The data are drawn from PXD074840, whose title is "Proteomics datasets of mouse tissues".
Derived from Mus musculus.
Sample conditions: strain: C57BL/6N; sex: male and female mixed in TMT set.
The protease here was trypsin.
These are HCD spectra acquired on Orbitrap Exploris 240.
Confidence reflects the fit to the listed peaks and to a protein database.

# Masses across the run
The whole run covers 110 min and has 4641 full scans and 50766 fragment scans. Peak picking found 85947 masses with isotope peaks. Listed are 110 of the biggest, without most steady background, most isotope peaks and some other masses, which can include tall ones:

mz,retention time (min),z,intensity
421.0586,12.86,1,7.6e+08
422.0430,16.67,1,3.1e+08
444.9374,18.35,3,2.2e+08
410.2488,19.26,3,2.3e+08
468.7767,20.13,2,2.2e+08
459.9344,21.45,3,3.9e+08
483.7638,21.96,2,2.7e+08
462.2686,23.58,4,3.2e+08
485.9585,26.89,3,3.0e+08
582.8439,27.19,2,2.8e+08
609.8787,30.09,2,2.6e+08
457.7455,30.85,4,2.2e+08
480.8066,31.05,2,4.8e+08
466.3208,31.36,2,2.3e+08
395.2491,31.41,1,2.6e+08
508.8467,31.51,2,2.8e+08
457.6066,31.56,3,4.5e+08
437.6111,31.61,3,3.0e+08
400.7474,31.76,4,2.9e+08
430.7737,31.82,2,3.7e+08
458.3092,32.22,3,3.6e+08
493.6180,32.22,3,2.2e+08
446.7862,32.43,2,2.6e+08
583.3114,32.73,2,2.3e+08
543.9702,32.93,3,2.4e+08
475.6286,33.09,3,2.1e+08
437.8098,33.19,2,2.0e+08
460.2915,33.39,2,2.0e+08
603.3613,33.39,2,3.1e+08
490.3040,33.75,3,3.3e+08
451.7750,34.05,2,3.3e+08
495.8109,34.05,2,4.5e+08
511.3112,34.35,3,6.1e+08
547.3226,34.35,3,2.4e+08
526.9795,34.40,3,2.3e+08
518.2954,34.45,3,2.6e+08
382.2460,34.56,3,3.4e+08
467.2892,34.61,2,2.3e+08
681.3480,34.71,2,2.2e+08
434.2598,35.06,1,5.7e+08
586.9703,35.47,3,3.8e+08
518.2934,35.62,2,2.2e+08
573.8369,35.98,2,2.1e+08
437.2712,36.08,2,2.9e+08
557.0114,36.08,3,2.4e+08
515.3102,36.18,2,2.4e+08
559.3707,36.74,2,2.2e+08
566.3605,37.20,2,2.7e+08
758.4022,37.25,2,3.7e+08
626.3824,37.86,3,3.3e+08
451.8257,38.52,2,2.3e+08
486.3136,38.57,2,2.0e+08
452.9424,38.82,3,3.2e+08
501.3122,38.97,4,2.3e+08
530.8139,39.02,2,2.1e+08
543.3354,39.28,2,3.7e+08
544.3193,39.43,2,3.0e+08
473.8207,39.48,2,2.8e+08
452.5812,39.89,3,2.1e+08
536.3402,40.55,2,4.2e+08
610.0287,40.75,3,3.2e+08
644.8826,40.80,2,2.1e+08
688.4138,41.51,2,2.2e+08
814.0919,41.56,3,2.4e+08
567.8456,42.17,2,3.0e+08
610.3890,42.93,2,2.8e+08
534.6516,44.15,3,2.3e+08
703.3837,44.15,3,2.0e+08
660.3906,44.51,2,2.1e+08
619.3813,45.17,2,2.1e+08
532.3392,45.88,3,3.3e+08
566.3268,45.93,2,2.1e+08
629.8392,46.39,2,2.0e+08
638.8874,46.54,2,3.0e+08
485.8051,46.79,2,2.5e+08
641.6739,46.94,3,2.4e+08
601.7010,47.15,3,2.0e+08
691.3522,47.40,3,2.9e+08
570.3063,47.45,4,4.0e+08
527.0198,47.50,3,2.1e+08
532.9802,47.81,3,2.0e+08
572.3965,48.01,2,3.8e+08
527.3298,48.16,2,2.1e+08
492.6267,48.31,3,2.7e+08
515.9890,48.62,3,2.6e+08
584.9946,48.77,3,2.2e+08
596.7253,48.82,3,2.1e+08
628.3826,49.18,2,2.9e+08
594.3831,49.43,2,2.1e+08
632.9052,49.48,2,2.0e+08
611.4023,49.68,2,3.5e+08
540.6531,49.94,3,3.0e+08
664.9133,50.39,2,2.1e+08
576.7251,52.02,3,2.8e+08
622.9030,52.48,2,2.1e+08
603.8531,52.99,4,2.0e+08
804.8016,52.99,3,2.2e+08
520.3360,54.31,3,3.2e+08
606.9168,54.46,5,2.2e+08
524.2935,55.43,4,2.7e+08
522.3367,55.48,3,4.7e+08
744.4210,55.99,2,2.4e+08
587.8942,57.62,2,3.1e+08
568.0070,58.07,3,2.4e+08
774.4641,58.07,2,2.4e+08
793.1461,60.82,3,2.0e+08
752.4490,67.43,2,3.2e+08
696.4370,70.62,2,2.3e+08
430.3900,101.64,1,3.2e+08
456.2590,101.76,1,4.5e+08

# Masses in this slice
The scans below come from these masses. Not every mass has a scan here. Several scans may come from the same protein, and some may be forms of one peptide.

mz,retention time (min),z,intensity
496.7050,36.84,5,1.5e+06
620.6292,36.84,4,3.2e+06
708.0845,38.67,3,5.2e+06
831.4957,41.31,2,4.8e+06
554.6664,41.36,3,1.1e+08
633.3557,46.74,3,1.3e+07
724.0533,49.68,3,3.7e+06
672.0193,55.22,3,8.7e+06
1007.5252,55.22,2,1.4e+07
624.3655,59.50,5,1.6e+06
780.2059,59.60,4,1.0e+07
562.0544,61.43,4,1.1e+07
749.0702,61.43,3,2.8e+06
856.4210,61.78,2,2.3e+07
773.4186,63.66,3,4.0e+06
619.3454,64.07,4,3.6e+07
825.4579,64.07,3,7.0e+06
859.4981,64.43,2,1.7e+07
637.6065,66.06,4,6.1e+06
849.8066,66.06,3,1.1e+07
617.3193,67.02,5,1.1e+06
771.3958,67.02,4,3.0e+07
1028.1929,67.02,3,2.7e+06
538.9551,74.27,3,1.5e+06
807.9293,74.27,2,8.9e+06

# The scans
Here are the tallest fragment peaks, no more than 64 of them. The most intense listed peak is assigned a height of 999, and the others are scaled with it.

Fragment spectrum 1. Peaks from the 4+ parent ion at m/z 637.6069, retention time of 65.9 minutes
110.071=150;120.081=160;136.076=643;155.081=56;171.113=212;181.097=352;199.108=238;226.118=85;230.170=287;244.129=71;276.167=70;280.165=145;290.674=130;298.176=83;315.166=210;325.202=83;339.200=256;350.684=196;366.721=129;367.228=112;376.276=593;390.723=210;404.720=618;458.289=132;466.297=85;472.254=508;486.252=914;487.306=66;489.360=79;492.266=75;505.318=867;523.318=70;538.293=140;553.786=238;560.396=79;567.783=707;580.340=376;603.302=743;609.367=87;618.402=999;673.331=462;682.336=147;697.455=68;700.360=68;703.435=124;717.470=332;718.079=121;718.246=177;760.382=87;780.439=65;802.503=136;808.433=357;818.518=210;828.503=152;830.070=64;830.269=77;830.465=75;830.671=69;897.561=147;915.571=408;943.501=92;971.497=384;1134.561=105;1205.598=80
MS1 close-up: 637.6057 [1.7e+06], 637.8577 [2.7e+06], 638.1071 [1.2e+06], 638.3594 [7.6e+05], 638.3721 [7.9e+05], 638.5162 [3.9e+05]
Ion assignments: 110.07 imm(H), 136.08 imm(Y), 155.08 int GP, 171.11 int GL, 181.10 int PT-H2O, 199.11 int PT, 226.12 int SVG-H2O, 230.17 intact tag, 244.13 int SVG, 280.17 int PTV-H2O, 290.67 b4^2+, 298.18 int PTV, 315.17 int ASVG, 339.20 b5^2+, 367.23 b1, 376.28 y1, 404.72 b6^2+, 458.29 y6^2+, 466.30 b2, 486.25 b7^2+, 487.31 y2-H2O, 505.32 y2, 523.32 b3, 567.78 b8^2+, 580.34 b4, 603.30 b9^2+, 618.40 y3, 673.33 b11-H2O^2+, 682.34 b11^2+, 717.47 y4, 760.38 b13^2+, 780.44 a6, 808.43 b6, 818.52 y5, 897.56 y6-H2O, 915.57 y6, 943.50 a7, 971.50 b7, 1134.56 b8, 1205.60 b9
Interpretation: [TMT6plex]-HVGGPMYYAASVGLPTVLEK[TMT6plex] [99%]

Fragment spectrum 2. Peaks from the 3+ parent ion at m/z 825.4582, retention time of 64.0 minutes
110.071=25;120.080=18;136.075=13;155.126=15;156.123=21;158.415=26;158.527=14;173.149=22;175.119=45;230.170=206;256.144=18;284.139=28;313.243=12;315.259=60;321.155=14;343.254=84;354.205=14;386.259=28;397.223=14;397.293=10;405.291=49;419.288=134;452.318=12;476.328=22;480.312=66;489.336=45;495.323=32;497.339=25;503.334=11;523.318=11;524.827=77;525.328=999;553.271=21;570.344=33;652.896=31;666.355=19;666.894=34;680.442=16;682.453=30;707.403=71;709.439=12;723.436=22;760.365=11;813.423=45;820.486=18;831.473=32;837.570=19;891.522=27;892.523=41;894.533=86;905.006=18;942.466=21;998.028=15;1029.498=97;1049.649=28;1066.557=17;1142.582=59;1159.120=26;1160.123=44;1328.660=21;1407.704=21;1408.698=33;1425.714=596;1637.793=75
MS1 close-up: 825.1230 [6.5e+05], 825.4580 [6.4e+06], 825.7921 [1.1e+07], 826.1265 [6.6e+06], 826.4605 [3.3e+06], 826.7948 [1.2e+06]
Ion assignments: 110.07 imm(H), 120.08 imm(F), 136.08 imm(Y), 175.12 y1, 230.17 intact tag, 256.14 int PW-CO, 284.14 int PW, 315.26 a1, 321.16 y2-NH3, 343.25 b1, 397.22 int PWL, 419.29 b3^2+, 452.32 a2, 480.31 b2, 495.32 int HK[TMT6plex], 525.33 b5^2+, 553.27 y4, 570.34 int K[TMT6plex]PD, 666.36 y5, 666.89 b7^2+, 707.40 int HK[TMT6plex]PD, 723.44 b8^2+, 760.37 int PWLSEF, 813.42 y6, 831.47 b10^2+, 837.57 b3, 905.01 b11^2+, 942.47 y7, 998.03 y14^2+, 1029.50 y8, 1049.65 b5, 1066.56 y15^2+, 1142.58 y9, 1328.66 y10, 1407.70 y11-H2O, 1408.70 y11-NH3, 1425.71 y11, 1637.79 y13
Interpretation: [TMT6plex]-IHK[TMT6plex]PDPWLSEFLSQYR [99%]

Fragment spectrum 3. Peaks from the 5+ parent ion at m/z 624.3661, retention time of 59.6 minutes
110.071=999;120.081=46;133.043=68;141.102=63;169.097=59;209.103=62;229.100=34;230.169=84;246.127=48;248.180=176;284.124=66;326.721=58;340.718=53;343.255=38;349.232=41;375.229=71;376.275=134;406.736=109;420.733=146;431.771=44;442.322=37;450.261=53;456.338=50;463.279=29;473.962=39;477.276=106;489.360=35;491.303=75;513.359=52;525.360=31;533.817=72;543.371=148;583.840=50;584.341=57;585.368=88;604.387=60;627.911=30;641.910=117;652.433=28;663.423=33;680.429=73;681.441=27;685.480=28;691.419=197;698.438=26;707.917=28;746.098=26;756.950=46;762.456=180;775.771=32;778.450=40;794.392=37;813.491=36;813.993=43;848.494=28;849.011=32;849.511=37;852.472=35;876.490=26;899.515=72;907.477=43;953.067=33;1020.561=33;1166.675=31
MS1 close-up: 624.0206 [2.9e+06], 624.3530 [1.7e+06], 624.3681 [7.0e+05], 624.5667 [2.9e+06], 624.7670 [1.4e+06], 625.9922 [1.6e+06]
Ion assignments: 110.07 imm(H), 230.17 intact tag, 343.26 b1, 442.32 b2, 489.36 y2, 513.36 b3, 663.42 y4, 680.43 b5-H2O, 698.44 b5, 746.10 y16^3+, 778.45 y17^3+
Interpretation: [TMT6plex]-LVAQGSPPLK[TMT6plex]EWQSLAGPHSSK[TMT6plex]L [90%]

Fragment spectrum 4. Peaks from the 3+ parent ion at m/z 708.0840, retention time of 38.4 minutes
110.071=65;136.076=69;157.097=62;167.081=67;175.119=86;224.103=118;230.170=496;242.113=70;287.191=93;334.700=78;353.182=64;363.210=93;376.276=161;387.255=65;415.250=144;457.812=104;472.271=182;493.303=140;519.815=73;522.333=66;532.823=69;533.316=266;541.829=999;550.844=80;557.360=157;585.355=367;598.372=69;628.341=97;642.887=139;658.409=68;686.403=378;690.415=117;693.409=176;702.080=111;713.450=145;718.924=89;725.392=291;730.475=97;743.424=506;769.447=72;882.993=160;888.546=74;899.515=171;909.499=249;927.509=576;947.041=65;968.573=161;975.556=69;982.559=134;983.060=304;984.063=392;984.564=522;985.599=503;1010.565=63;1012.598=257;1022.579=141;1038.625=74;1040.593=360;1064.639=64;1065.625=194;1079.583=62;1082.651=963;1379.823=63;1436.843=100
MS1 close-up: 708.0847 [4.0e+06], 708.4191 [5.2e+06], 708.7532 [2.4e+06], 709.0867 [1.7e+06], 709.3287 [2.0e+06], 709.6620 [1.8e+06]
Ion assignments: 224.10 int GPS-H2O, 230.17 intact tag, 242.11 int GPS, 287.19 b1, 353.18 int PPGT, 376.28 y1, 387.26 a2, 415.25 b2, 472.27 b3, 493.30 y7^2+, 532.82 y8-H2O^2+, 533.32 y8-NH3^2+, 541.83 y8^2+, 557.36 a4, 585.36 b4, 598.37 y9^2+, 658.41 a5, 686.40 b5, 690.42 y11^2+, 702.08 precursor-H2O^3+, 713.45 y4-NH3, 718.92 y12^2+, 730.48 y4, 743.42 b6, 769.45 y13^2+, 888.55 y6, 899.52 a8, 909.50 b8-H2O, 927.51 b8, 968.57 y7-NH3, 985.60 y7, 1012.60 a9, 1022.58 b9-H2O, 1040.59 b9, 1064.64 y8-H2O, 1065.63 y8-NH3, 1082.65 y8, 1379.82 y11, 1436.84 y12
Interpretation: [TMT6plex]-GQGLTGPSLPPGTPTRK[TMT6plex] [99%]

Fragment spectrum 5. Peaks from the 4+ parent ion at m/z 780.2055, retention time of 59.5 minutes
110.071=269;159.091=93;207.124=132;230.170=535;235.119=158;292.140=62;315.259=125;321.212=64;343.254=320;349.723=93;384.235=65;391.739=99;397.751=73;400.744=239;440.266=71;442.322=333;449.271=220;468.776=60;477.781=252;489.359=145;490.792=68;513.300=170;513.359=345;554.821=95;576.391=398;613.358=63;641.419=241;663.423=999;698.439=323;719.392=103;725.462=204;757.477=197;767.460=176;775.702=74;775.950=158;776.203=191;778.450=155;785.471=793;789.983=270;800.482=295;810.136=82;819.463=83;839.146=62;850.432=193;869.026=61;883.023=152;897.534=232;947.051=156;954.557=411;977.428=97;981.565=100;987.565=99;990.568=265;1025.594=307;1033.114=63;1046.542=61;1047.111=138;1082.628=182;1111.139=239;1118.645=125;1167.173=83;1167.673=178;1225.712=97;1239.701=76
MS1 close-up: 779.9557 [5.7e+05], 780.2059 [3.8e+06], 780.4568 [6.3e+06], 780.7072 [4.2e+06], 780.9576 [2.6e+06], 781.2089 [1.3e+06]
Same neutral mass as scan 3, in a different charge state and at about the same time. The peaks in common include scan 3's b1, b2, b3, b5, y2, y4 and y17^3+.
Ion assignments: 110.07 imm(H), 159.09 imm(W), 207.12 int PH-CO, 230.17 intact tag, 235.12 int PH, 292.14 int GPH, 315.26 a1, 343.25 b1, 391.74 y5-H2O^2+, 400.74 y5^2+, 440.27 y6-H2O^2+, 442.32 b2, 449.27 y6^2+, 468.78 y7-H2O^2+, 477.78 y7^2+, 489.36 y2, 513.30 y8^2+, 513.36 b3, 576.39 y3, 613.36 y10^2+, 641.42 b4, 663.42 y4, 698.44 b5, 725.46 b10^2+, 757.48 a6, 767.46 b6-H2O, 775.70 precursor-H2O^4+, 775.95 precursor-NH3^4+, 776.20 precursor-NH3^4+ M+1, 778.45 y17^3+, 785.47 b6, 789.98 b11^2+, 800.48 y5, 883.02 b12^2+, 897.53 y6, 947.05 b13^2+, 954.56 y7, 981.57 b14-H2O^2+, 990.57 b14^2+, 1025.59 y8, 1047.11 b15^2+, 1082.63 b16^2+, 1111.14 b17^2+, 1118.65 y16^2+, 1167.17 y17^2+, 1167.67 y17^2+ M+1, 1225.71 y10
Interpretation: [TMT6plex]-LVAQGSPPLK[TMT6plex]EWQSLAGPHSSK[TMT6plex]L [99%]

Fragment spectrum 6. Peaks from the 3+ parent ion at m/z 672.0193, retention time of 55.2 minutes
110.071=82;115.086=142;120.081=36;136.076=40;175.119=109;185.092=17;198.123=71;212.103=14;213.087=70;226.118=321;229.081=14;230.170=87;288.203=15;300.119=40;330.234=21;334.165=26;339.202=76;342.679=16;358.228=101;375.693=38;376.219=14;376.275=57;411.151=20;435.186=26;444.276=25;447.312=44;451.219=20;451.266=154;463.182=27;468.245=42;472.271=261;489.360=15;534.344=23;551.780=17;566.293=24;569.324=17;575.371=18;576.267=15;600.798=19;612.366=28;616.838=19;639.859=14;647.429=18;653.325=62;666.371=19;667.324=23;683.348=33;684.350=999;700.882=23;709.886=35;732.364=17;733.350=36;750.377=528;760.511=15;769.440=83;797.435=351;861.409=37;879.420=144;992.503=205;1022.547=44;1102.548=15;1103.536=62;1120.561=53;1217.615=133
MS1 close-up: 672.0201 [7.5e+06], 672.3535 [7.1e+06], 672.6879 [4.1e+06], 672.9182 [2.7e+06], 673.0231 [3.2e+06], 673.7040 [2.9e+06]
Ion assignments: 136.08 imm(Y), 175.12 y1, 185.09 int PS, 198.12 int PQ-CO, 212.10 int NP, 213.09 int PD, 226.12 int PQ, 230.17 intact tag, 288.20 y2, 300.12 int PSD, 330.23 a1, 339.20 int IPQ, 358.23 b1, 375.69 y6^2+, 444.28 a2, 451.27 y3, 463.18 int PSDY, 468.25 int PQLE, 472.27 b2, 551.78 y9-H2O^2+, 566.29 y4, 569.32 b3, 576.27 int PSDYL, 600.80 y10-NH3^2+, 653.33 y5, 667.32 b4-NH3, 684.35 b4, 732.36 y6-H2O, 733.35 y6-NH3, 750.38 y6, 769.44 a5, 797.44 b5, 861.41 y7-H2O, 879.42 y7, 992.50 y8, 1022.55 b7, 1102.55 y9-H2O, 1103.54 y9-NH3, 1120.56 y9, 1217.62 y10
Interpretation: [TMT6plex]-QNPDIPQLEPSDYLR [99%]

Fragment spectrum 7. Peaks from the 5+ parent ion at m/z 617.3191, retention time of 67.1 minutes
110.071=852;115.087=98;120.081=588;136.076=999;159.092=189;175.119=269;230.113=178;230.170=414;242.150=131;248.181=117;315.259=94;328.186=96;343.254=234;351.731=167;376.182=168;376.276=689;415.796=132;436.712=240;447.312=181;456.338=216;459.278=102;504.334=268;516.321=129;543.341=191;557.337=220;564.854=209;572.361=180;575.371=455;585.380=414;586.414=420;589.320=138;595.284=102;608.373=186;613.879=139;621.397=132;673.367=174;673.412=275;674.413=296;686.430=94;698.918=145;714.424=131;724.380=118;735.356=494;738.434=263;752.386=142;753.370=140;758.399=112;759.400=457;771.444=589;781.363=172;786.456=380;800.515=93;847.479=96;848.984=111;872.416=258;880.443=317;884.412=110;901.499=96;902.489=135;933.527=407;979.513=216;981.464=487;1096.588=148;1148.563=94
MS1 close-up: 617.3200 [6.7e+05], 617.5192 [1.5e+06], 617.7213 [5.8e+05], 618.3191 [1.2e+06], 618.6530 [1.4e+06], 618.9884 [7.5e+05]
Ion assignments: 110.07 imm(H), 136.08 imm(Y), 159.09 imm(W), 175.12 y1, 230.11 int AAS, 230.17 intact tag, 315.26 a1, 328.19 int IDV, 343.25 b1, 436.71 y7^2+, 456.34 b2, 585.38 b3, 686.43 a4, 714.42 b4, 735.36 y6, 771.44 b5, 872.42 y7, 902.49 b6, 1148.56 y9
Interpretation: [TMT6plex]-ILEEGMAASPEHIDVIYLHGYGWPR [90%]

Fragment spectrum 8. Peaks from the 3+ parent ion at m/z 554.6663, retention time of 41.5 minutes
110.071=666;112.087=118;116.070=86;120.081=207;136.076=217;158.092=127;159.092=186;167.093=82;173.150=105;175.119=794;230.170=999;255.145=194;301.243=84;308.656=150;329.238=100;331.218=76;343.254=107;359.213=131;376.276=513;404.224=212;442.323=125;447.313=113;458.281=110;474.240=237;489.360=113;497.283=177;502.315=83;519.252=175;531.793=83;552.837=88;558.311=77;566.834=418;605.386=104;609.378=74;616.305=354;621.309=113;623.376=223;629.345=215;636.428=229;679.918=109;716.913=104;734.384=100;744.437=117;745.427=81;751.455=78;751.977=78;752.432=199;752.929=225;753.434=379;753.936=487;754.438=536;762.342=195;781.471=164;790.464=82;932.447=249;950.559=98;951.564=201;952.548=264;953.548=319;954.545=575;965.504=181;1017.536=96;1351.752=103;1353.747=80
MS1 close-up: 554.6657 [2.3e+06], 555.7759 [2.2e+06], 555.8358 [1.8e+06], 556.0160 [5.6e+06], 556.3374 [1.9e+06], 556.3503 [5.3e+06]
Ion assignments: 112.09 imm(R-NH3), 158.09 y1-NH3, 175.12 y1, 230.17 intact tag, 502.32 b5^2+, 566.83 b6^2+, 623.38 b7^2+, 679.92 b8^2+, 744.44 b9^2+
Interpretation: [TMT6plex]-SISK[TMT6plex]EEILER [90%]

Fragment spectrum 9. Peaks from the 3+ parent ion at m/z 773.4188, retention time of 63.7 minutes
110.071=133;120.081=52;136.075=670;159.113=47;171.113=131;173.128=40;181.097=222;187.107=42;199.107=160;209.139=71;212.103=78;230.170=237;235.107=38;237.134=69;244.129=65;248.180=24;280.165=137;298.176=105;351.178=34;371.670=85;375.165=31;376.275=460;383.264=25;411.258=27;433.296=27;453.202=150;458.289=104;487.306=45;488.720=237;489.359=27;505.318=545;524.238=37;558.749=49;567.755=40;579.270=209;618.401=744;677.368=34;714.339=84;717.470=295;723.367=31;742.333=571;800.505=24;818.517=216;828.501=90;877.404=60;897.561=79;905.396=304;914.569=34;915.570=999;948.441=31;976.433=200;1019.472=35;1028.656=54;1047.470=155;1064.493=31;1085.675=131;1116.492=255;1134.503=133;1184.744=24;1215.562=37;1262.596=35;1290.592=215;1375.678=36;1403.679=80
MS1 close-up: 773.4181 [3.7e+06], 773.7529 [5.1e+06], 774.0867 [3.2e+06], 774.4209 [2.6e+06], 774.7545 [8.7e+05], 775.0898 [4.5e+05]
Compared with scan 1, this peptide measures about 229.16 Da lighter. Recurring here: scan 1's y1, y2, y3, y4, y5, y6 and y6^2+. Moved by the same mass, divided by the ion's charge: that scan's b2 to 237.13, b4 to 351.18, b6 to 579.27, b7 to 742.33, b7^2+ to 371.67.
Ion assignments: 110.07 imm(H), 136.08 imm(Y), 159.11 int SV-CO, 171.11 int GL, 181.10 int PT-H2O, 187.11 int SV, 199.11 int PT, 209.14 a2, 212.10 int GGP, 230.17 intact tag, 235.11 int YA, 237.13 b2, 244.13 int SVG, 280.17 int PTV-H2O, 298.18 int PTV, 351.18 b4, 371.67 b7^2+, 376.28 y1, 411.26 int LPTV, 453.20 b8^2+, 458.29 y6^2+, 487.31 y2-H2O, 488.72 b9^2+, 505.32 y2, 524.24 b10^2+, 558.75 b11-H2O^2+, 567.76 b11^2+, 579.27 b6, 618.40 y3, 714.34 a7, 717.47 y4, 742.33 b7, 800.51 y5-H2O, 818.52 y5, 877.40 a8, 897.56 y6-H2O, 905.40 b8, 915.57 y6, 948.44 a9, 976.43 b9, 1019.47 a10, 1028.66 y7, 1047.47 b10, 1085.68 y8, 1116.49 b11-H2O, 1134.50 b11, 1184.74 y9, 1215.56 b12-H2O, 1262.60 a13, 1290.59 b13, 1375.68 a14, 1403.68 b14
Interpretation: HVGGPMYYAASVGLPTVLEK[TMT6plex] [99%]

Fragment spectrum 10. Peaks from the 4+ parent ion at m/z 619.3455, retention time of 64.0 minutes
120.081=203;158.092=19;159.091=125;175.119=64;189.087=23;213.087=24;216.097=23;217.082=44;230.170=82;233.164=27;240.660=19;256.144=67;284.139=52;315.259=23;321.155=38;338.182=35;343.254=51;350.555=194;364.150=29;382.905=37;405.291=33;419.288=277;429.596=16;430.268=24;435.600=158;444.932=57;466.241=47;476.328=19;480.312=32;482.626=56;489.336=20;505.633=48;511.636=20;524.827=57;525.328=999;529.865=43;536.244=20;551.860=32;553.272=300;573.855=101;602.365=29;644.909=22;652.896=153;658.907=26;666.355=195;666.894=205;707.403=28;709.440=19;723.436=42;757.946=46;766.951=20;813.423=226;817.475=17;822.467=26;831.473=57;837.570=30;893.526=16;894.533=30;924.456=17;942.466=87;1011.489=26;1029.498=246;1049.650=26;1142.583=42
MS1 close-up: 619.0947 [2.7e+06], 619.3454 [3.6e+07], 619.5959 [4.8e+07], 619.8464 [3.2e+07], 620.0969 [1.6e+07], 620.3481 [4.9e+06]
Same neutral mass as scan 2, at another charge and at about the same time. Recurring here: scan 2's b10^2+, y1, y4, y5, y6, y7, y8 and y9.
Ion assignments: 120.08 imm(F), 158.09 y1-NH3, 159.09 imm(W), 175.12 y1, 189.09 int SE-CO, 213.09 int PD, 216.10 int SQ, 217.08 int SE, 230.17 intact tag, 240.66 b2^2+, 256.14 int PW-CO, 284.14 int PW, 315.26 a1, 321.16 y2-NH3, 338.18 y2, 343.25 b1, 350.56 b5^3+, 364.15 int SEF, 382.91 b6^3+, 419.29 b3^2+, 444.93 b7^3+, 466.24 y3, 480.31 b2, 482.63 b8^3+, 511.64 b9^3+, 525.33 b5^2+, 536.24 y4-NH3, 553.27 y4, 573.86 b6^2+, 666.36 y5, 666.89 b7^2+, 707.40 int HK[TMT6plex]PD, 723.44 b8^2+, 757.95 b9-H2O^2+, 766.95 b9^2+, 813.42 y6, 822.47 b10-H2O^2+, 831.47 b10^2+, 837.57 b3, 924.46 y7-H2O, 942.47 y7, 1011.49 y8-H2O, 1029.50 y8, 1049.65 b5, 1142.58 y9
Interpretation: [TMT6plex]-IHK[TMT6plex]PDPWLSEFLSQYR [99%]

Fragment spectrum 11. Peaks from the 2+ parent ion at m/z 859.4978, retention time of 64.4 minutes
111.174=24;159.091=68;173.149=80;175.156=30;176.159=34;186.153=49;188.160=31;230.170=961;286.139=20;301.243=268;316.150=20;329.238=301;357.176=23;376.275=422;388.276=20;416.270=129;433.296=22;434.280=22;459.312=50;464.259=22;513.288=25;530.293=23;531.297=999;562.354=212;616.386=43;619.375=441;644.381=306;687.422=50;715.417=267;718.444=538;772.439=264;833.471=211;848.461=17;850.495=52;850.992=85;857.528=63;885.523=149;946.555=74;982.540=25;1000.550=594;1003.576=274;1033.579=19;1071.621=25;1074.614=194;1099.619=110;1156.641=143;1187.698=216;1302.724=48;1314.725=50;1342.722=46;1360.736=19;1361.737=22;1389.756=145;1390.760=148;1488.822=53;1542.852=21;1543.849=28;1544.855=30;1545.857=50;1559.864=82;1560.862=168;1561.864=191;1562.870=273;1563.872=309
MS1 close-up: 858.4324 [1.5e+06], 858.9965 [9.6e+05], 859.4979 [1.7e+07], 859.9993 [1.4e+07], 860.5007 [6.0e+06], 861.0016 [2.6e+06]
Ion assignments: 159.09 imm(W), 230.17 intact tag, 286.14 int GLD, 301.24 a1, 316.15 int SDL, 329.24 b1, 357.18 int DLAG, 376.28 y1, 388.28 a2, 416.27 b2, 513.29 b3-H2O, 531.30 b3, 562.35 y2, 616.39 a4, 619.38 y3, 644.38 b4, 687.42 a5, 715.42 b5, 718.44 y4, 772.44 b6, 833.47 y5, 850.50 precursor-H2O^2+, 850.99 precursor-H2O^2+ M+1, 857.53 a7, 885.52 b7, 946.56 y6, 982.54 b8-H2O, 1000.55 b8, 1003.58 y7, 1071.62 a9, 1074.61 y8, 1099.62 b9, 1156.64 b10, 1187.70 y9, 1302.72 y10, 1314.73 a11, 1342.72 b11, 1389.76 y11, 1390.76 y11 M+1
Interpretation: [TMT6plex]-VSDLAGLDVGWK[TMT6plex] [99%]

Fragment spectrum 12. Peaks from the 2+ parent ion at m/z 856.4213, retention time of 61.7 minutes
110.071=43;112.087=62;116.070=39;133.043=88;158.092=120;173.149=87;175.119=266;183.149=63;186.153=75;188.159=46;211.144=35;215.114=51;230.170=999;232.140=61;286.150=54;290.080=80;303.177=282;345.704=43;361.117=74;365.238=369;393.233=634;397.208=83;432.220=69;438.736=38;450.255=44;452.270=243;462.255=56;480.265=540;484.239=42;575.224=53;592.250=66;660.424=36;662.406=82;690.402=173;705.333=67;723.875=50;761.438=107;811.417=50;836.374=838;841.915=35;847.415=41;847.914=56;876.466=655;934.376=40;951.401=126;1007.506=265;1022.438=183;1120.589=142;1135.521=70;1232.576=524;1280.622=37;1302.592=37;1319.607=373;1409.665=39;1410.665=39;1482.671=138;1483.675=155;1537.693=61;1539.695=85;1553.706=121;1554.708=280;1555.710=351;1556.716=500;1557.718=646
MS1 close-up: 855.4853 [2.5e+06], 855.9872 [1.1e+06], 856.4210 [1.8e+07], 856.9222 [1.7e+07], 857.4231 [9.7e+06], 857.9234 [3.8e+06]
Ion assignments: 112.09 imm(R-NH3), 133.04 imm(C(cam)), 158.09 y1-NH3, 175.12 y1, 183.15 int PI-CO, 211.14 int PI, 215.11 y2-NH3, 230.17 intact tag, 232.14 y2, 286.15 y3-NH3, 290.08 int C[Carbamidomethyl]E, 303.18 y3, 361.12 int C[Carbamidomethyl]EA, 365.24 a1, 393.23 b1, 397.21 int PIAD, 432.22 y4, 452.27 a2, 462.26 b2-H2O, 480.27 b2, 575.22 y5-NH3, 592.25 y5, 662.41 a4, 690.40 b4, 705.33 y6, 761.44 b5, 836.37 y7, 847.42 precursor-H2O^2+, 847.91 precursor-NH3^2+, 876.47 b6, 934.38 y8-NH3, 951.40 y8, 1007.51 b7, 1022.44 y9, 1120.59 b8, 1135.52 y10, 1232.58 y11, 1280.62 b9, 1302.59 y12-NH3, 1319.61 y12, 1409.67 b10, 1410.67 b10 M+1
Interpretation: [TMT6plex]-YSPIADMLC[Carbamidomethyl]EAGR [99%]

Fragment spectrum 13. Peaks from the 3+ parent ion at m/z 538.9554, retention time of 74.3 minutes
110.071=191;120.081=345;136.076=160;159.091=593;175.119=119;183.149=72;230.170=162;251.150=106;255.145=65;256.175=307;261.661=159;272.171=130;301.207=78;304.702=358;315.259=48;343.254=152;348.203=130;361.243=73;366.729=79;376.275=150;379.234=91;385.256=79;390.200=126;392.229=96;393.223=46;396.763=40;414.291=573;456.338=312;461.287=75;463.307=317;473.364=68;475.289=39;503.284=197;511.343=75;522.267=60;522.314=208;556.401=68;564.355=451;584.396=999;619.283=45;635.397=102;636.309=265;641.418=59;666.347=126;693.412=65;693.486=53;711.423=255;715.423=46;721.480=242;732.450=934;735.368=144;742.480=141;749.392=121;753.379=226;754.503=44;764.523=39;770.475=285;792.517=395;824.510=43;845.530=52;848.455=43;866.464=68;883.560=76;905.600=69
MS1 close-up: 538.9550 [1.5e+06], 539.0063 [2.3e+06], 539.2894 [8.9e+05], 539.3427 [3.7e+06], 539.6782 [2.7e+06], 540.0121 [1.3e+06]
Ion assignments: 120.08 imm(F), 136.08 imm(Y), 175.12 y1, 230.17 intact tag, 390.20 b1, 393.22 y3, 475.29 a2, 503.28 b2, 522.27 y4, 619.28 y5-NH3, 636.31 y5, 666.35 b3, 735.37 b4-H2O, 749.39 y6, 753.38 b4, 848.46 b5-H2O, 866.46 b5
Interpretation: [TMT6plex]-C[Carbamidomethyl]LYSLINEAFR [99%]

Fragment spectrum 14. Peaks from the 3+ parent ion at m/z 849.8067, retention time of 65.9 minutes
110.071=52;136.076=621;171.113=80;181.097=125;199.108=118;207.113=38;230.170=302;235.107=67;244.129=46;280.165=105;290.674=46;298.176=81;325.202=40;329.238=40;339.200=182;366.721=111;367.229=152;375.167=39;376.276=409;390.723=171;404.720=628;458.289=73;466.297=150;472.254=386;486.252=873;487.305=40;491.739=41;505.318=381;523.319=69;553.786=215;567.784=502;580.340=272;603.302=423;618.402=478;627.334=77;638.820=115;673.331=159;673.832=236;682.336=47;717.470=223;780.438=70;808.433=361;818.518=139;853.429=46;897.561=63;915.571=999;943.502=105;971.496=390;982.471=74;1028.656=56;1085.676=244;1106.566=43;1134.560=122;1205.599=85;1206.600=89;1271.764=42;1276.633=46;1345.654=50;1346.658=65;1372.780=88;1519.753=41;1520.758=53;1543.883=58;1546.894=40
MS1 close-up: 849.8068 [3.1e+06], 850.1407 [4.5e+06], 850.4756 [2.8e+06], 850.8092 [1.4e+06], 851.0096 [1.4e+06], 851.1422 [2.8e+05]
The same neutral mass as scan 1, at another charge and at about the same time. Shared peaks include that scan's b11^2+, y1, y2, y3, y4, y5, y6 and y6^2+.
Ion assignments: 110.07 imm(H), 136.08 imm(Y), 171.11 int GL, 181.10 int PT-H2O, 199.11 int PT, 207.11 int YA-CO, 230.17 intact tag, 235.11 int YA, 244.13 int SVG, 280.17 int PTV-H2O, 290.67 b4^2+, 298.18 int PTV, 339.20 b5^2+, 367.23 b1, 376.28 y1, 404.72 b6^2+, 458.29 y6^2+, 466.30 b2, 486.25 b7^2+, 487.31 y2-H2O, 505.32 y2, 523.32 b3, 567.78 b8^2+, 580.34 b4, 603.30 b9^2+, 618.40 y3, 638.82 b10^2+, 673.33 b11-H2O^2+, 673.83 b11-H2O^2+ M+1, 682.34 b11^2+, 717.47 y4, 780.44 a6, 808.43 b6, 818.52 y5, 897.56 y6-H2O, 915.57 y6, 943.50 a7, 971.50 b7, 1028.66 y7, 1085.68 y8, 1106.57 a8, 1134.56 b8, 1205.60 b9, 1206.60 b9 M+1, 1276.63 b10, 1345.65 b11-H2O, 1346.66 b11-H2O M+1, 1519.75 b13, 1520.76 b13 M+1
Interpretation: [TMT6plex]-HVGGPMYYAASVGLPTVLEK[TMT6plex] [99%]

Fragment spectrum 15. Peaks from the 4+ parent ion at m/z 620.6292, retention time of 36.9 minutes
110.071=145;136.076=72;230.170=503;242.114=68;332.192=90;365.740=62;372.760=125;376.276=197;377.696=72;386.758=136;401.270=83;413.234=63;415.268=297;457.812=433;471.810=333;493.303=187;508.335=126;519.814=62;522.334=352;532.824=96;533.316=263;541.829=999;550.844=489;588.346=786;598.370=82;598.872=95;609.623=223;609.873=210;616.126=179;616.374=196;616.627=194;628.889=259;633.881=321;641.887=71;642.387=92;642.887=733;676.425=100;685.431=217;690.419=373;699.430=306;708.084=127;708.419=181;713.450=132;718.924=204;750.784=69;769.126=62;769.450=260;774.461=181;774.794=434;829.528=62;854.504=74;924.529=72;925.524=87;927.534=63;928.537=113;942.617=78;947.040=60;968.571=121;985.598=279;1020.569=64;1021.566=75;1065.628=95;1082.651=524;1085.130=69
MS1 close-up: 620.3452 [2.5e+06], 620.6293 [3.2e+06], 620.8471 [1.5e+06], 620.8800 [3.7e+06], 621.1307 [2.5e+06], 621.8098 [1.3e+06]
Against scan 4, the neutral mass is about 357.26 Da heavier. Shared peaks include that scan's y7, y7^2+, y8, y8^2+, y9^2+, y11^2+, y12^2+ and y13^2+. Shifted by that mass: scan 4's b3 to 829.53 (b4 here), b4 to 942.62 (b5 here).
Ion assignments: 230.17 intact tag, 242.11 int GPS, 365.74 y4^2+, 376.28 y1, 386.76 b3^2+, 415.27 b4^2+, 471.81 b5^2+, 493.30 y7^2+, 522.33 b6^2+, 532.82 y8-H2O^2+, 533.32 y8-NH3^2+, 541.83 y8^2+, 550.84 b7^2+, 598.37 y9^2+, 598.87 y9^2+ M+1, 616.13 precursor-H2O^4+, 616.37 precursor-NH3^4+, 616.63 precursor-NH3^4+ M+1, 633.88 b9-H2O^2+, 641.89 y10^2+, 642.39 y10^2+ M+1, 642.89 b9^2+, 690.42 y11^2+, 699.43 b10^2+, 713.45 y4-NH3, 718.92 y12^2+, 769.45 y13^2+, 829.53 b4, 854.50 y15^2+, 942.62 b5, 947.04 y17^2+, 968.57 y7-NH3, 985.60 y7, 1065.63 y8-NH3, 1082.65 y8
Interpretation: [TMT6plex]-K[TMT6plex]GQGLTGPSLPPGTPTRK[TMT6plex] [99%]

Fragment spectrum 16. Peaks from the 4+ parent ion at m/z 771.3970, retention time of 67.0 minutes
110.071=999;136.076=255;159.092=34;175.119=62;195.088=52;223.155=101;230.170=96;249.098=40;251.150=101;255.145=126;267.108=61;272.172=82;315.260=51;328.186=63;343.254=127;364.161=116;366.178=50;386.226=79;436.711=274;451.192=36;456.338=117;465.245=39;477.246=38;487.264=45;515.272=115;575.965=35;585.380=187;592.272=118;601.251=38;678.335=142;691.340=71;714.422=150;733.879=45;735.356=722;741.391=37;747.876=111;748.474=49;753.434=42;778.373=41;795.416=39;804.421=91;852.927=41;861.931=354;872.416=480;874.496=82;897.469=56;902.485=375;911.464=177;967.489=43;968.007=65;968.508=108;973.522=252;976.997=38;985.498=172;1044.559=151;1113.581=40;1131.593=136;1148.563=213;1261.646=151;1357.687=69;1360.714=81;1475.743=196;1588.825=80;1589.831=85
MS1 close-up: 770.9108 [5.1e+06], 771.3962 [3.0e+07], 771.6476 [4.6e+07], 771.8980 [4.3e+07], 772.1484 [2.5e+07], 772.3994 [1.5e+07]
Same neutral mass as scan 7, in a different charge state and at about the same time. Recurring here: scan 7's b3, b4, b6, y1, y6, y7, y7^2+ and y9.
Ion assignments: 110.07 imm(H), 136.08 imm(Y), 159.09 imm(W), 175.12 y1, 195.09 int HG, 223.16 int HI-CO, 230.17 intact tag, 249.10 int EH-H2O, 251.15 int HI, 255.15 y2-NH3, 267.11 int EH, 272.17 y2, 315.26 a1, 328.19 int IDV, 343.25 b1, 364.16 int PEH, 366.18 int HID, 436.71 y7^2+, 451.19 int SPEH, 456.34 b2, 465.25 int HIDV, 477.25 int PEHI, 515.27 y4, 575.97 y14^3+, 585.38 b3, 592.27 int PEHID, 678.34 y5, 691.34 int PEHIDV, 714.42 b4, 735.36 y6, 747.88 b12^2+, 753.43 b5-H2O, 795.42 b13-H2O^2+, 804.42 b13^2+, 852.93 b14-H2O^2+, 861.93 b14^2+, 872.42 y7, 874.50 a6, 902.49 b6, 911.46 b15^2+, 967.49 y16-H2O^2+, 968.01 b16^2+, 968.51 b16^2+ M+1, 973.52 b7, 985.50 y8, 1044.56 b8, 1113.58 b9-H2O, 1131.59 b9, 1148.56 y9, 1261.65 y10, 1357.69 b11, 1360.71 y11, 1475.74 y12, 1588.83 y13, 1589.83 b13-H2O
Interpretation: [TMT6plex]-ILEEGMAASPEHIDVIYLHGYGWPR [99%]

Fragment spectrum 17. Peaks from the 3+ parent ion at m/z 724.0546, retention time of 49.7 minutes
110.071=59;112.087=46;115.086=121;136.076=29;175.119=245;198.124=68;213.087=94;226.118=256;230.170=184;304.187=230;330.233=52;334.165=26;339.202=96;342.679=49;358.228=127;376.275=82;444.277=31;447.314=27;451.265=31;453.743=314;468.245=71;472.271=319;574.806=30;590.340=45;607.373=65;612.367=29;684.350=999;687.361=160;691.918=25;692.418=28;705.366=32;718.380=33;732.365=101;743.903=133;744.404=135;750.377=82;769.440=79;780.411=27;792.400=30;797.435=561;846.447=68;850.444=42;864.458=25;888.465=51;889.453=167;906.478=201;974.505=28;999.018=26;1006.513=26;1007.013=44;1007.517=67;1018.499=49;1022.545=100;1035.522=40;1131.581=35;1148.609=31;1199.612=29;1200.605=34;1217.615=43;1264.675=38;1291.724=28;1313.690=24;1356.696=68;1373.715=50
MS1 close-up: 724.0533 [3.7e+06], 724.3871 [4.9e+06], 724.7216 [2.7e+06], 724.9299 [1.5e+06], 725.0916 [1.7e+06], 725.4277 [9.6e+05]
Compared with scan 6, the neutral mass is about 156.11 Da heavier. The peaks in common include that scan's b1, b2, b4, b5, b7 and y1. Moved by the same mass, divided by the ion's charge: scan 6's y6 to 906.48 (y7 here), y6^2+ to 453.74 (y7^2+ here), y7 to 1035.52 (y8 here), y8 to 1148.61 (y9 here), y10 to 1373.72 (y11 here).
Ion assignments: 112.09 imm(R-NH3), 136.08 imm(Y), 175.12 y1, 198.12 int PQ-CO, 213.09 int PD, 226.12 int PQ, 230.17 intact tag, 304.19 y4^2+, 330.23 a1, 339.20 int IPQ, 358.23 b1, 444.28 a2, 453.74 y7^2+, 468.25 int PQLE, 472.27 b2, 574.81 y9^2+, 590.34 y4-NH3, 684.35 b4, 687.36 y11^2+, 705.37 y5-NH3, 718.38 precursor-NH3^3+, 732.37 int PSDYLR, 743.90 y12^2+, 744.40 y12^2+ M+1, 769.44 a5, 780.41 b5-NH3, 792.40 y6-NH3, 797.44 b5, 888.47 y7-H2O, 889.45 y7-NH3, 906.48 y7, 1018.50 y8-NH3, 1022.55 b7, 1035.52 y8, 1131.58 y9-NH3, 1148.61 y9, 1264.68 b9, 1356.70 y11-NH3, 1373.72 y11
Interpretation: [TMT6plex]-QNPDIPQLEPSDYLRR [99%]

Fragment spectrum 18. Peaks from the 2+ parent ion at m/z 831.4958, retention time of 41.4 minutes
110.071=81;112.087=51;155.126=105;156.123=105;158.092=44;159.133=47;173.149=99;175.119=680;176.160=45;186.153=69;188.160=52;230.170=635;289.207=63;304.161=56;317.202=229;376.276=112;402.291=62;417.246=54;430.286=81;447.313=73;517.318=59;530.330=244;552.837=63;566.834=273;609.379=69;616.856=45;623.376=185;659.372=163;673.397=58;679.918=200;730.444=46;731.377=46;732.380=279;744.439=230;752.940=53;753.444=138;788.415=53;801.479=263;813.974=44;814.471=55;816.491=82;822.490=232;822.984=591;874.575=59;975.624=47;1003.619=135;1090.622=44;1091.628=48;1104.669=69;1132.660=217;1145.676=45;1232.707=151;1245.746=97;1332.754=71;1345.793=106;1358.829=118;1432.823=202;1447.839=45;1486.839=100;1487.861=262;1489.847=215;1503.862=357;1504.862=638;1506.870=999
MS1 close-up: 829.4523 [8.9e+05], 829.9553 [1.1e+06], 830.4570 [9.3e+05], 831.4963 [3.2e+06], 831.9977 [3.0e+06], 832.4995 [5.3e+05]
The same neutral mass as scan 8, at another charge and at about the same time. Shared peaks include scan 8's b6^2+, b7^2+, b8^2+, b9^2+ and y1.
Ion assignments: 112.09 imm(R-NH3), 158.09 y1-NH3, 175.12 y1, 230.17 intact tag, 289.21 a1, 304.16 y2, 317.20 b1, 402.29 a2, 417.25 y3, 430.29 b2, 517.32 b3, 530.33 y4, 566.83 b6^2+, 616.86 y8^2+, 623.38 b7^2+, 659.37 y5, 673.40 y9^2+, 679.92 b8^2+, 744.44 b9^2+, 788.42 y6, 822.49 precursor-H2O^2+, 822.98 precursor-NH3^2+, 874.58 b4, 975.62 a5, 1003.62 b5, 1104.67 a6, 1132.66 b6, 1145.68 y7, 1232.71 y8, 1245.75 b7, 1345.79 y9, 1358.83 b8, 1487.86 b9
Interpretation: [TMT6plex]-SISK[TMT6plex]EEILER [99%]

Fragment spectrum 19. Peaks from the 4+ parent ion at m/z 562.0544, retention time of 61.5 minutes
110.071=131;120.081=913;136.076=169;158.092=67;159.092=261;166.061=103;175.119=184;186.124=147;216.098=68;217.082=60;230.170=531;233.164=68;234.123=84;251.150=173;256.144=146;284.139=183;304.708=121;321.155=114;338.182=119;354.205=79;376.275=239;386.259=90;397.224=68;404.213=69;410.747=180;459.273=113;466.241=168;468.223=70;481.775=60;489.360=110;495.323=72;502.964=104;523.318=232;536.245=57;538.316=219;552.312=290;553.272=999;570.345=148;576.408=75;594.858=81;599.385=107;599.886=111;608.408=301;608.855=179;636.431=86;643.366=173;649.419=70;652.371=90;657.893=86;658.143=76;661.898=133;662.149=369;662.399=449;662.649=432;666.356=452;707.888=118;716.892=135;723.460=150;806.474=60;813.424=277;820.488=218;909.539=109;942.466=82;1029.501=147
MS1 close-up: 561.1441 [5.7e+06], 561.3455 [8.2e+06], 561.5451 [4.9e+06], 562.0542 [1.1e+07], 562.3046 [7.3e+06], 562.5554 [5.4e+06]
Compared with scan 2, this peptide measures about 229.16 Da lighter. Shared peaks include scan 2's y1, y4, y5, y6, y7 and y8. Moved by the same mass, divided by the ion's charge: that scan's b2 to 251.15, b3 to 608.41, b3^2+ to 304.71, b5 to 820.49, b5^2+ to 410.75.
Ion assignments: 110.07 imm(H), 120.08 imm(F), 136.08 imm(Y), 158.09 y1-NH3, 159.09 imm(W), 175.12 y1, 216.10 int SQ, 217.08 int SE, 230.17 intact tag, 251.15 b2, 256.14 int PW-CO, 284.14 int PW, 304.71 b3^2+, 321.16 y2-NH3, 338.18 y2, 397.22 int PWL, 410.75 b5^2+, 459.27 b6^2+, 466.24 y3, 495.32 int HK[TMT6plex], 536.25 y4-NH3, 552.31 b7^2+, 553.27 y4, 570.35 int K[TMT6plex]PD, 608.41 b3, 608.86 b8^2+, 643.37 b9-H2O^2+, 652.37 b9^2+, 666.36 y5, 707.89 b10-H2O^2+, 716.89 b10^2+, 813.42 y6, 820.49 b5, 942.47 y7, 1029.50 y8
Interpretation: IHK[TMT6plex]PDPWLSEFLSQYR [99%]

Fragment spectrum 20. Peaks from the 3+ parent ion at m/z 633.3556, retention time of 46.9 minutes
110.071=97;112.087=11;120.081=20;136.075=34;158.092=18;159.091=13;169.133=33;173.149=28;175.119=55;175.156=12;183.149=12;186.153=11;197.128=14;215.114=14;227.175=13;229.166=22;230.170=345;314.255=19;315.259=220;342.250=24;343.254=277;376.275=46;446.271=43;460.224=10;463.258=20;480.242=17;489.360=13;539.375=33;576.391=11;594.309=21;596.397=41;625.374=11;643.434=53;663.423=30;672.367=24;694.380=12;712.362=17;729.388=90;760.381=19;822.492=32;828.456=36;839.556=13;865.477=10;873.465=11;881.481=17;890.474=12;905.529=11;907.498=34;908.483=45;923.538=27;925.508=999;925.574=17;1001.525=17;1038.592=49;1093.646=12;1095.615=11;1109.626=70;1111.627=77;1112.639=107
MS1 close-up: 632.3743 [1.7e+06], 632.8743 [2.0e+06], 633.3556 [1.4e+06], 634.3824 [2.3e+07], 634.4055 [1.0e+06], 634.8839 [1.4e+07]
Against scan 5, the neutral mass is about 1219.75 Da lighter. Recurring here: that scan's y2, y3 and y4.
Ion assignments: 110.07 imm(H), 159.09 imm(W), 230.17 intact tag, 489.36 y2, 576.39 y3, 663.42 y4, 760.38 b4, 873.47 b5, 1001.53 b7
Interpretation: [TMT6plex]-EWQSLAGPHSSK[TMT6plex]L [90%]

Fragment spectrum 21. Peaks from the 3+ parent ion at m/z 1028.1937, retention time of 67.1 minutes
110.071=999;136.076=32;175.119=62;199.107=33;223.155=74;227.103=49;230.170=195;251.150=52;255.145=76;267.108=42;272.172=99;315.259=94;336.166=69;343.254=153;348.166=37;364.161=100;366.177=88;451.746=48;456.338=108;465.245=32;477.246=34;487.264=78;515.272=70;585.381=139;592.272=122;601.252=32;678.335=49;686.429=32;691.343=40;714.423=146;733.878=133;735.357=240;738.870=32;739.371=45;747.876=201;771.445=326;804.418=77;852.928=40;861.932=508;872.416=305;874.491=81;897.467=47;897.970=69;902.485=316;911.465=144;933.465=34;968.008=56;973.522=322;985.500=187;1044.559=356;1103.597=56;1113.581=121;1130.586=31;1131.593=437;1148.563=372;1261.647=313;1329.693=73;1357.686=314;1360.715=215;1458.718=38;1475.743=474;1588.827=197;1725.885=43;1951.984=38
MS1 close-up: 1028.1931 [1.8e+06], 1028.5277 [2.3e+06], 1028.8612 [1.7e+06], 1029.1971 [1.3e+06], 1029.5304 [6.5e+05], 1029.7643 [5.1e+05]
Same neutral mass as scan 7, at another charge and at about the same time. Shared peaks include that scan's b3, b4, b5, b6, y1, y6, y7 and y9.
Ion assignments: 110.07 imm(H), 136.08 imm(Y), 175.12 y1, 199.11 int PE-CO, 223.16 int HI-CO, 227.10 int PE, 230.17 intact tag, 251.15 int HI, 255.15 y2-NH3, 267.11 int EH, 272.17 y2, 315.26 a1, 343.25 b1, 364.16 int PEH, 366.18 int HID, 456.34 b2, 465.25 int HIDV, 477.25 int PEHI, 515.27 y4, 585.38 b3, 592.27 int PEHID, 678.34 y5, 686.43 a4, 691.34 int PEHIDV, 714.42 b4, 735.36 y6, 738.87 b12-H2O^2+, 739.37 b12-H2O^2+ M+1, 747.88 b12^2+, 771.45 b5, 804.42 b13^2+, 852.93 b14-H2O^2+, 861.93 b14^2+, 872.42 y7, 874.49 a6, 902.49 b6, 911.47 b15^2+, 968.01 b16^2+, 973.52 b7, 985.50 y8, 1044.56 b8, 1103.60 a9, 1113.58 b9-H2O, 1131.59 b9, 1148.56 y9, 1261.65 y10, 1329.69 a11, 1357.69 b11, 1360.72 y11, 1458.72 y12-NH3, 1475.74 y12, 1588.83 y13, 1725.89 y14, 1951.98 y16
Interpretation: [TMT6plex]-ILEEGMAASPEHIDVIYLHGYGWPR [99%]

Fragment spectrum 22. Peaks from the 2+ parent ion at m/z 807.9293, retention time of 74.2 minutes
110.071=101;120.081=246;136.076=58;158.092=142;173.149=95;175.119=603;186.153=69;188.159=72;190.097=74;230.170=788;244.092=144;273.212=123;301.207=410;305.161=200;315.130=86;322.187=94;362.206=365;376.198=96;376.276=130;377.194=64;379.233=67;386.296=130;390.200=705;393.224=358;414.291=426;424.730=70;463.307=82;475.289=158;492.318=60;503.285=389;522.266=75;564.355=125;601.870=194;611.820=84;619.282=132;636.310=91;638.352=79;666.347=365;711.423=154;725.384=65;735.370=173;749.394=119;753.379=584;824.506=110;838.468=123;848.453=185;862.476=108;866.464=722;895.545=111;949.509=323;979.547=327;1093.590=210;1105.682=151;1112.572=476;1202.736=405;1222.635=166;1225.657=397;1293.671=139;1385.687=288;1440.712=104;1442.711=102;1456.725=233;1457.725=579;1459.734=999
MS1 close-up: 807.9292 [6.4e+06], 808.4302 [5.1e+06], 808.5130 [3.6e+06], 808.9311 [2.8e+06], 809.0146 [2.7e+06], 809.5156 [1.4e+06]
The same neutral mass as scan 13, at another charge and at about the same time. Recurring here: that scan's b3, b4, b5, y1, y3, y4, y5 and y6.
Ion assignments: 120.08 imm(F), 136.08 imm(Y), 158.09 y1-NH3, 175.12 y1, 230.17 intact tag, 244.09 int NE, 305.16 y2-NH3, 315.13 int NEA, 322.19 y2, 362.21 a1, 376.20 y3-NH3, 390.20 b1, 393.22 y3, 475.29 a2, 503.29 b2, 522.27 y4, 619.28 y5-NH3, 636.31 y5, 638.35 a3, 666.35 b3, 725.38 a4, 735.37 b4-H2O, 749.39 y6, 753.38 b4, 838.47 a5, 848.45 b5-H2O, 862.48 y7, 866.46 b5, 949.51 y8, 979.55 b6, 1093.59 b7, 1112.57 y9, 1222.64 b8, 1225.66 y10, 1293.67 b9
Interpretation: [TMT6plex]-C[Carbamidomethyl]LYSLINEAFR [99%]

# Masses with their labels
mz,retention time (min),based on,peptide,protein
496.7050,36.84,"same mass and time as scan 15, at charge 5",[TMT6plex]-K[TMT6plex]GQGLTGPSLPPGTPTRK[TMT6plex],Ehhadh
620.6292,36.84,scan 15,[TMT6plex]-K[TMT6plex]GQGLTGPSLPPGTPTRK[TMT6plex],Ehhadh
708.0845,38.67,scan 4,[TMT6plex]-GQGLTGPSLPPGTPTRK[TMT6plex],Ehhadh
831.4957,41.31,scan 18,[TMT6plex]-SISK[TMT6plex]EEILER,Ehhadh
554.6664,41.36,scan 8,[TMT6plex]-SISK[TMT6plex]EEILER,Ehhadh
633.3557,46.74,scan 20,[TMT6plex]-EWQSLAGPHSSK[TMT6plex]L,Ehhadh
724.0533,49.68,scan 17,[TMT6plex]-QNPDIPQLEPSDYLRR,Ehhadh
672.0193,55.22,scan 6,[TMT6plex]-QNPDIPQLEPSDYLR,Ehhadh
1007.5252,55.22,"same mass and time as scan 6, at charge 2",[TMT6plex]-QNPDIPQLEPSDYLR,Ehhadh
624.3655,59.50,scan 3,[TMT6plex]-LVAQGSPPLK[TMT6plex]EWQSLAGPHSSK[TMT6plex]L,Ehhadh
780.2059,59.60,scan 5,[TMT6plex]-LVAQGSPPLK[TMT6plex]EWQSLAGPHSSK[TMT6plex]L,Ehhadh
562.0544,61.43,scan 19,IHK[TMT6plex]PDPWLSEFLSQYR,Ehhadh
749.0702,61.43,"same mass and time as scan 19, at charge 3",IHK[TMT6plex]PDPWLSEFLSQYR,Ehhadh
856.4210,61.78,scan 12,[TMT6plex]-YSPIADMLC[Carbamidomethyl]EAGR,Ehhadh
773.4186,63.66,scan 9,HVGGPMYYAASVGLPTVLEK[TMT6plex],Ehhadh
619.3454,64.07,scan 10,[TMT6plex]-IHK[TMT6plex]PDPWLSEFLSQYR,Ehhadh
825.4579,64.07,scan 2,[TMT6plex]-IHK[TMT6plex]PDPWLSEFLSQYR,Ehhadh
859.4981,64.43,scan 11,[TMT6plex]-VSDLAGLDVGWK[TMT6plex],Ehhadh
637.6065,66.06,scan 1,[TMT6plex]-HVGGPMYYAASVGLPTVLEK[TMT6plex],Ehhadh
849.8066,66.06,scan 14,[TMT6plex]-HVGGPMYYAASVGLPTVLEK[TMT6plex],Ehhadh
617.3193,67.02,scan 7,[TMT6plex]-ILEEGMAASPEHIDVIYLHGYGWPR,Ehhadh
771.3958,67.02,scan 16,[TMT6plex]-ILEEGMAASPEHIDVIYLHGYGWPR,Ehhadh
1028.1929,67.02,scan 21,[TMT6plex]-ILEEGMAASPEHIDVIYLHGYGWPR,Ehhadh
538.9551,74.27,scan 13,[TMT6plex]-C[Carbamidomethyl]LYSLINEAFR,Ehhadh
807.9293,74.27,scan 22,[TMT6plex]-C[Carbamidomethyl]LYSLINEAFR,Ehhadh

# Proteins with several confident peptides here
- Scans 1, 2, 3, 4, 5, 6, 7, 8, 9, 10, 11, 12, 13, 14, 15, 16, 17, 18, 19, 20, 21 and 22: 13 peptides of Peroxisomal bifunctional enzyme (Ehhadh, Q9DBM2). These scans cover residues 516-527, 530-547, 553-565, 584-599, 608-673 and 680-718 of its 718 residues.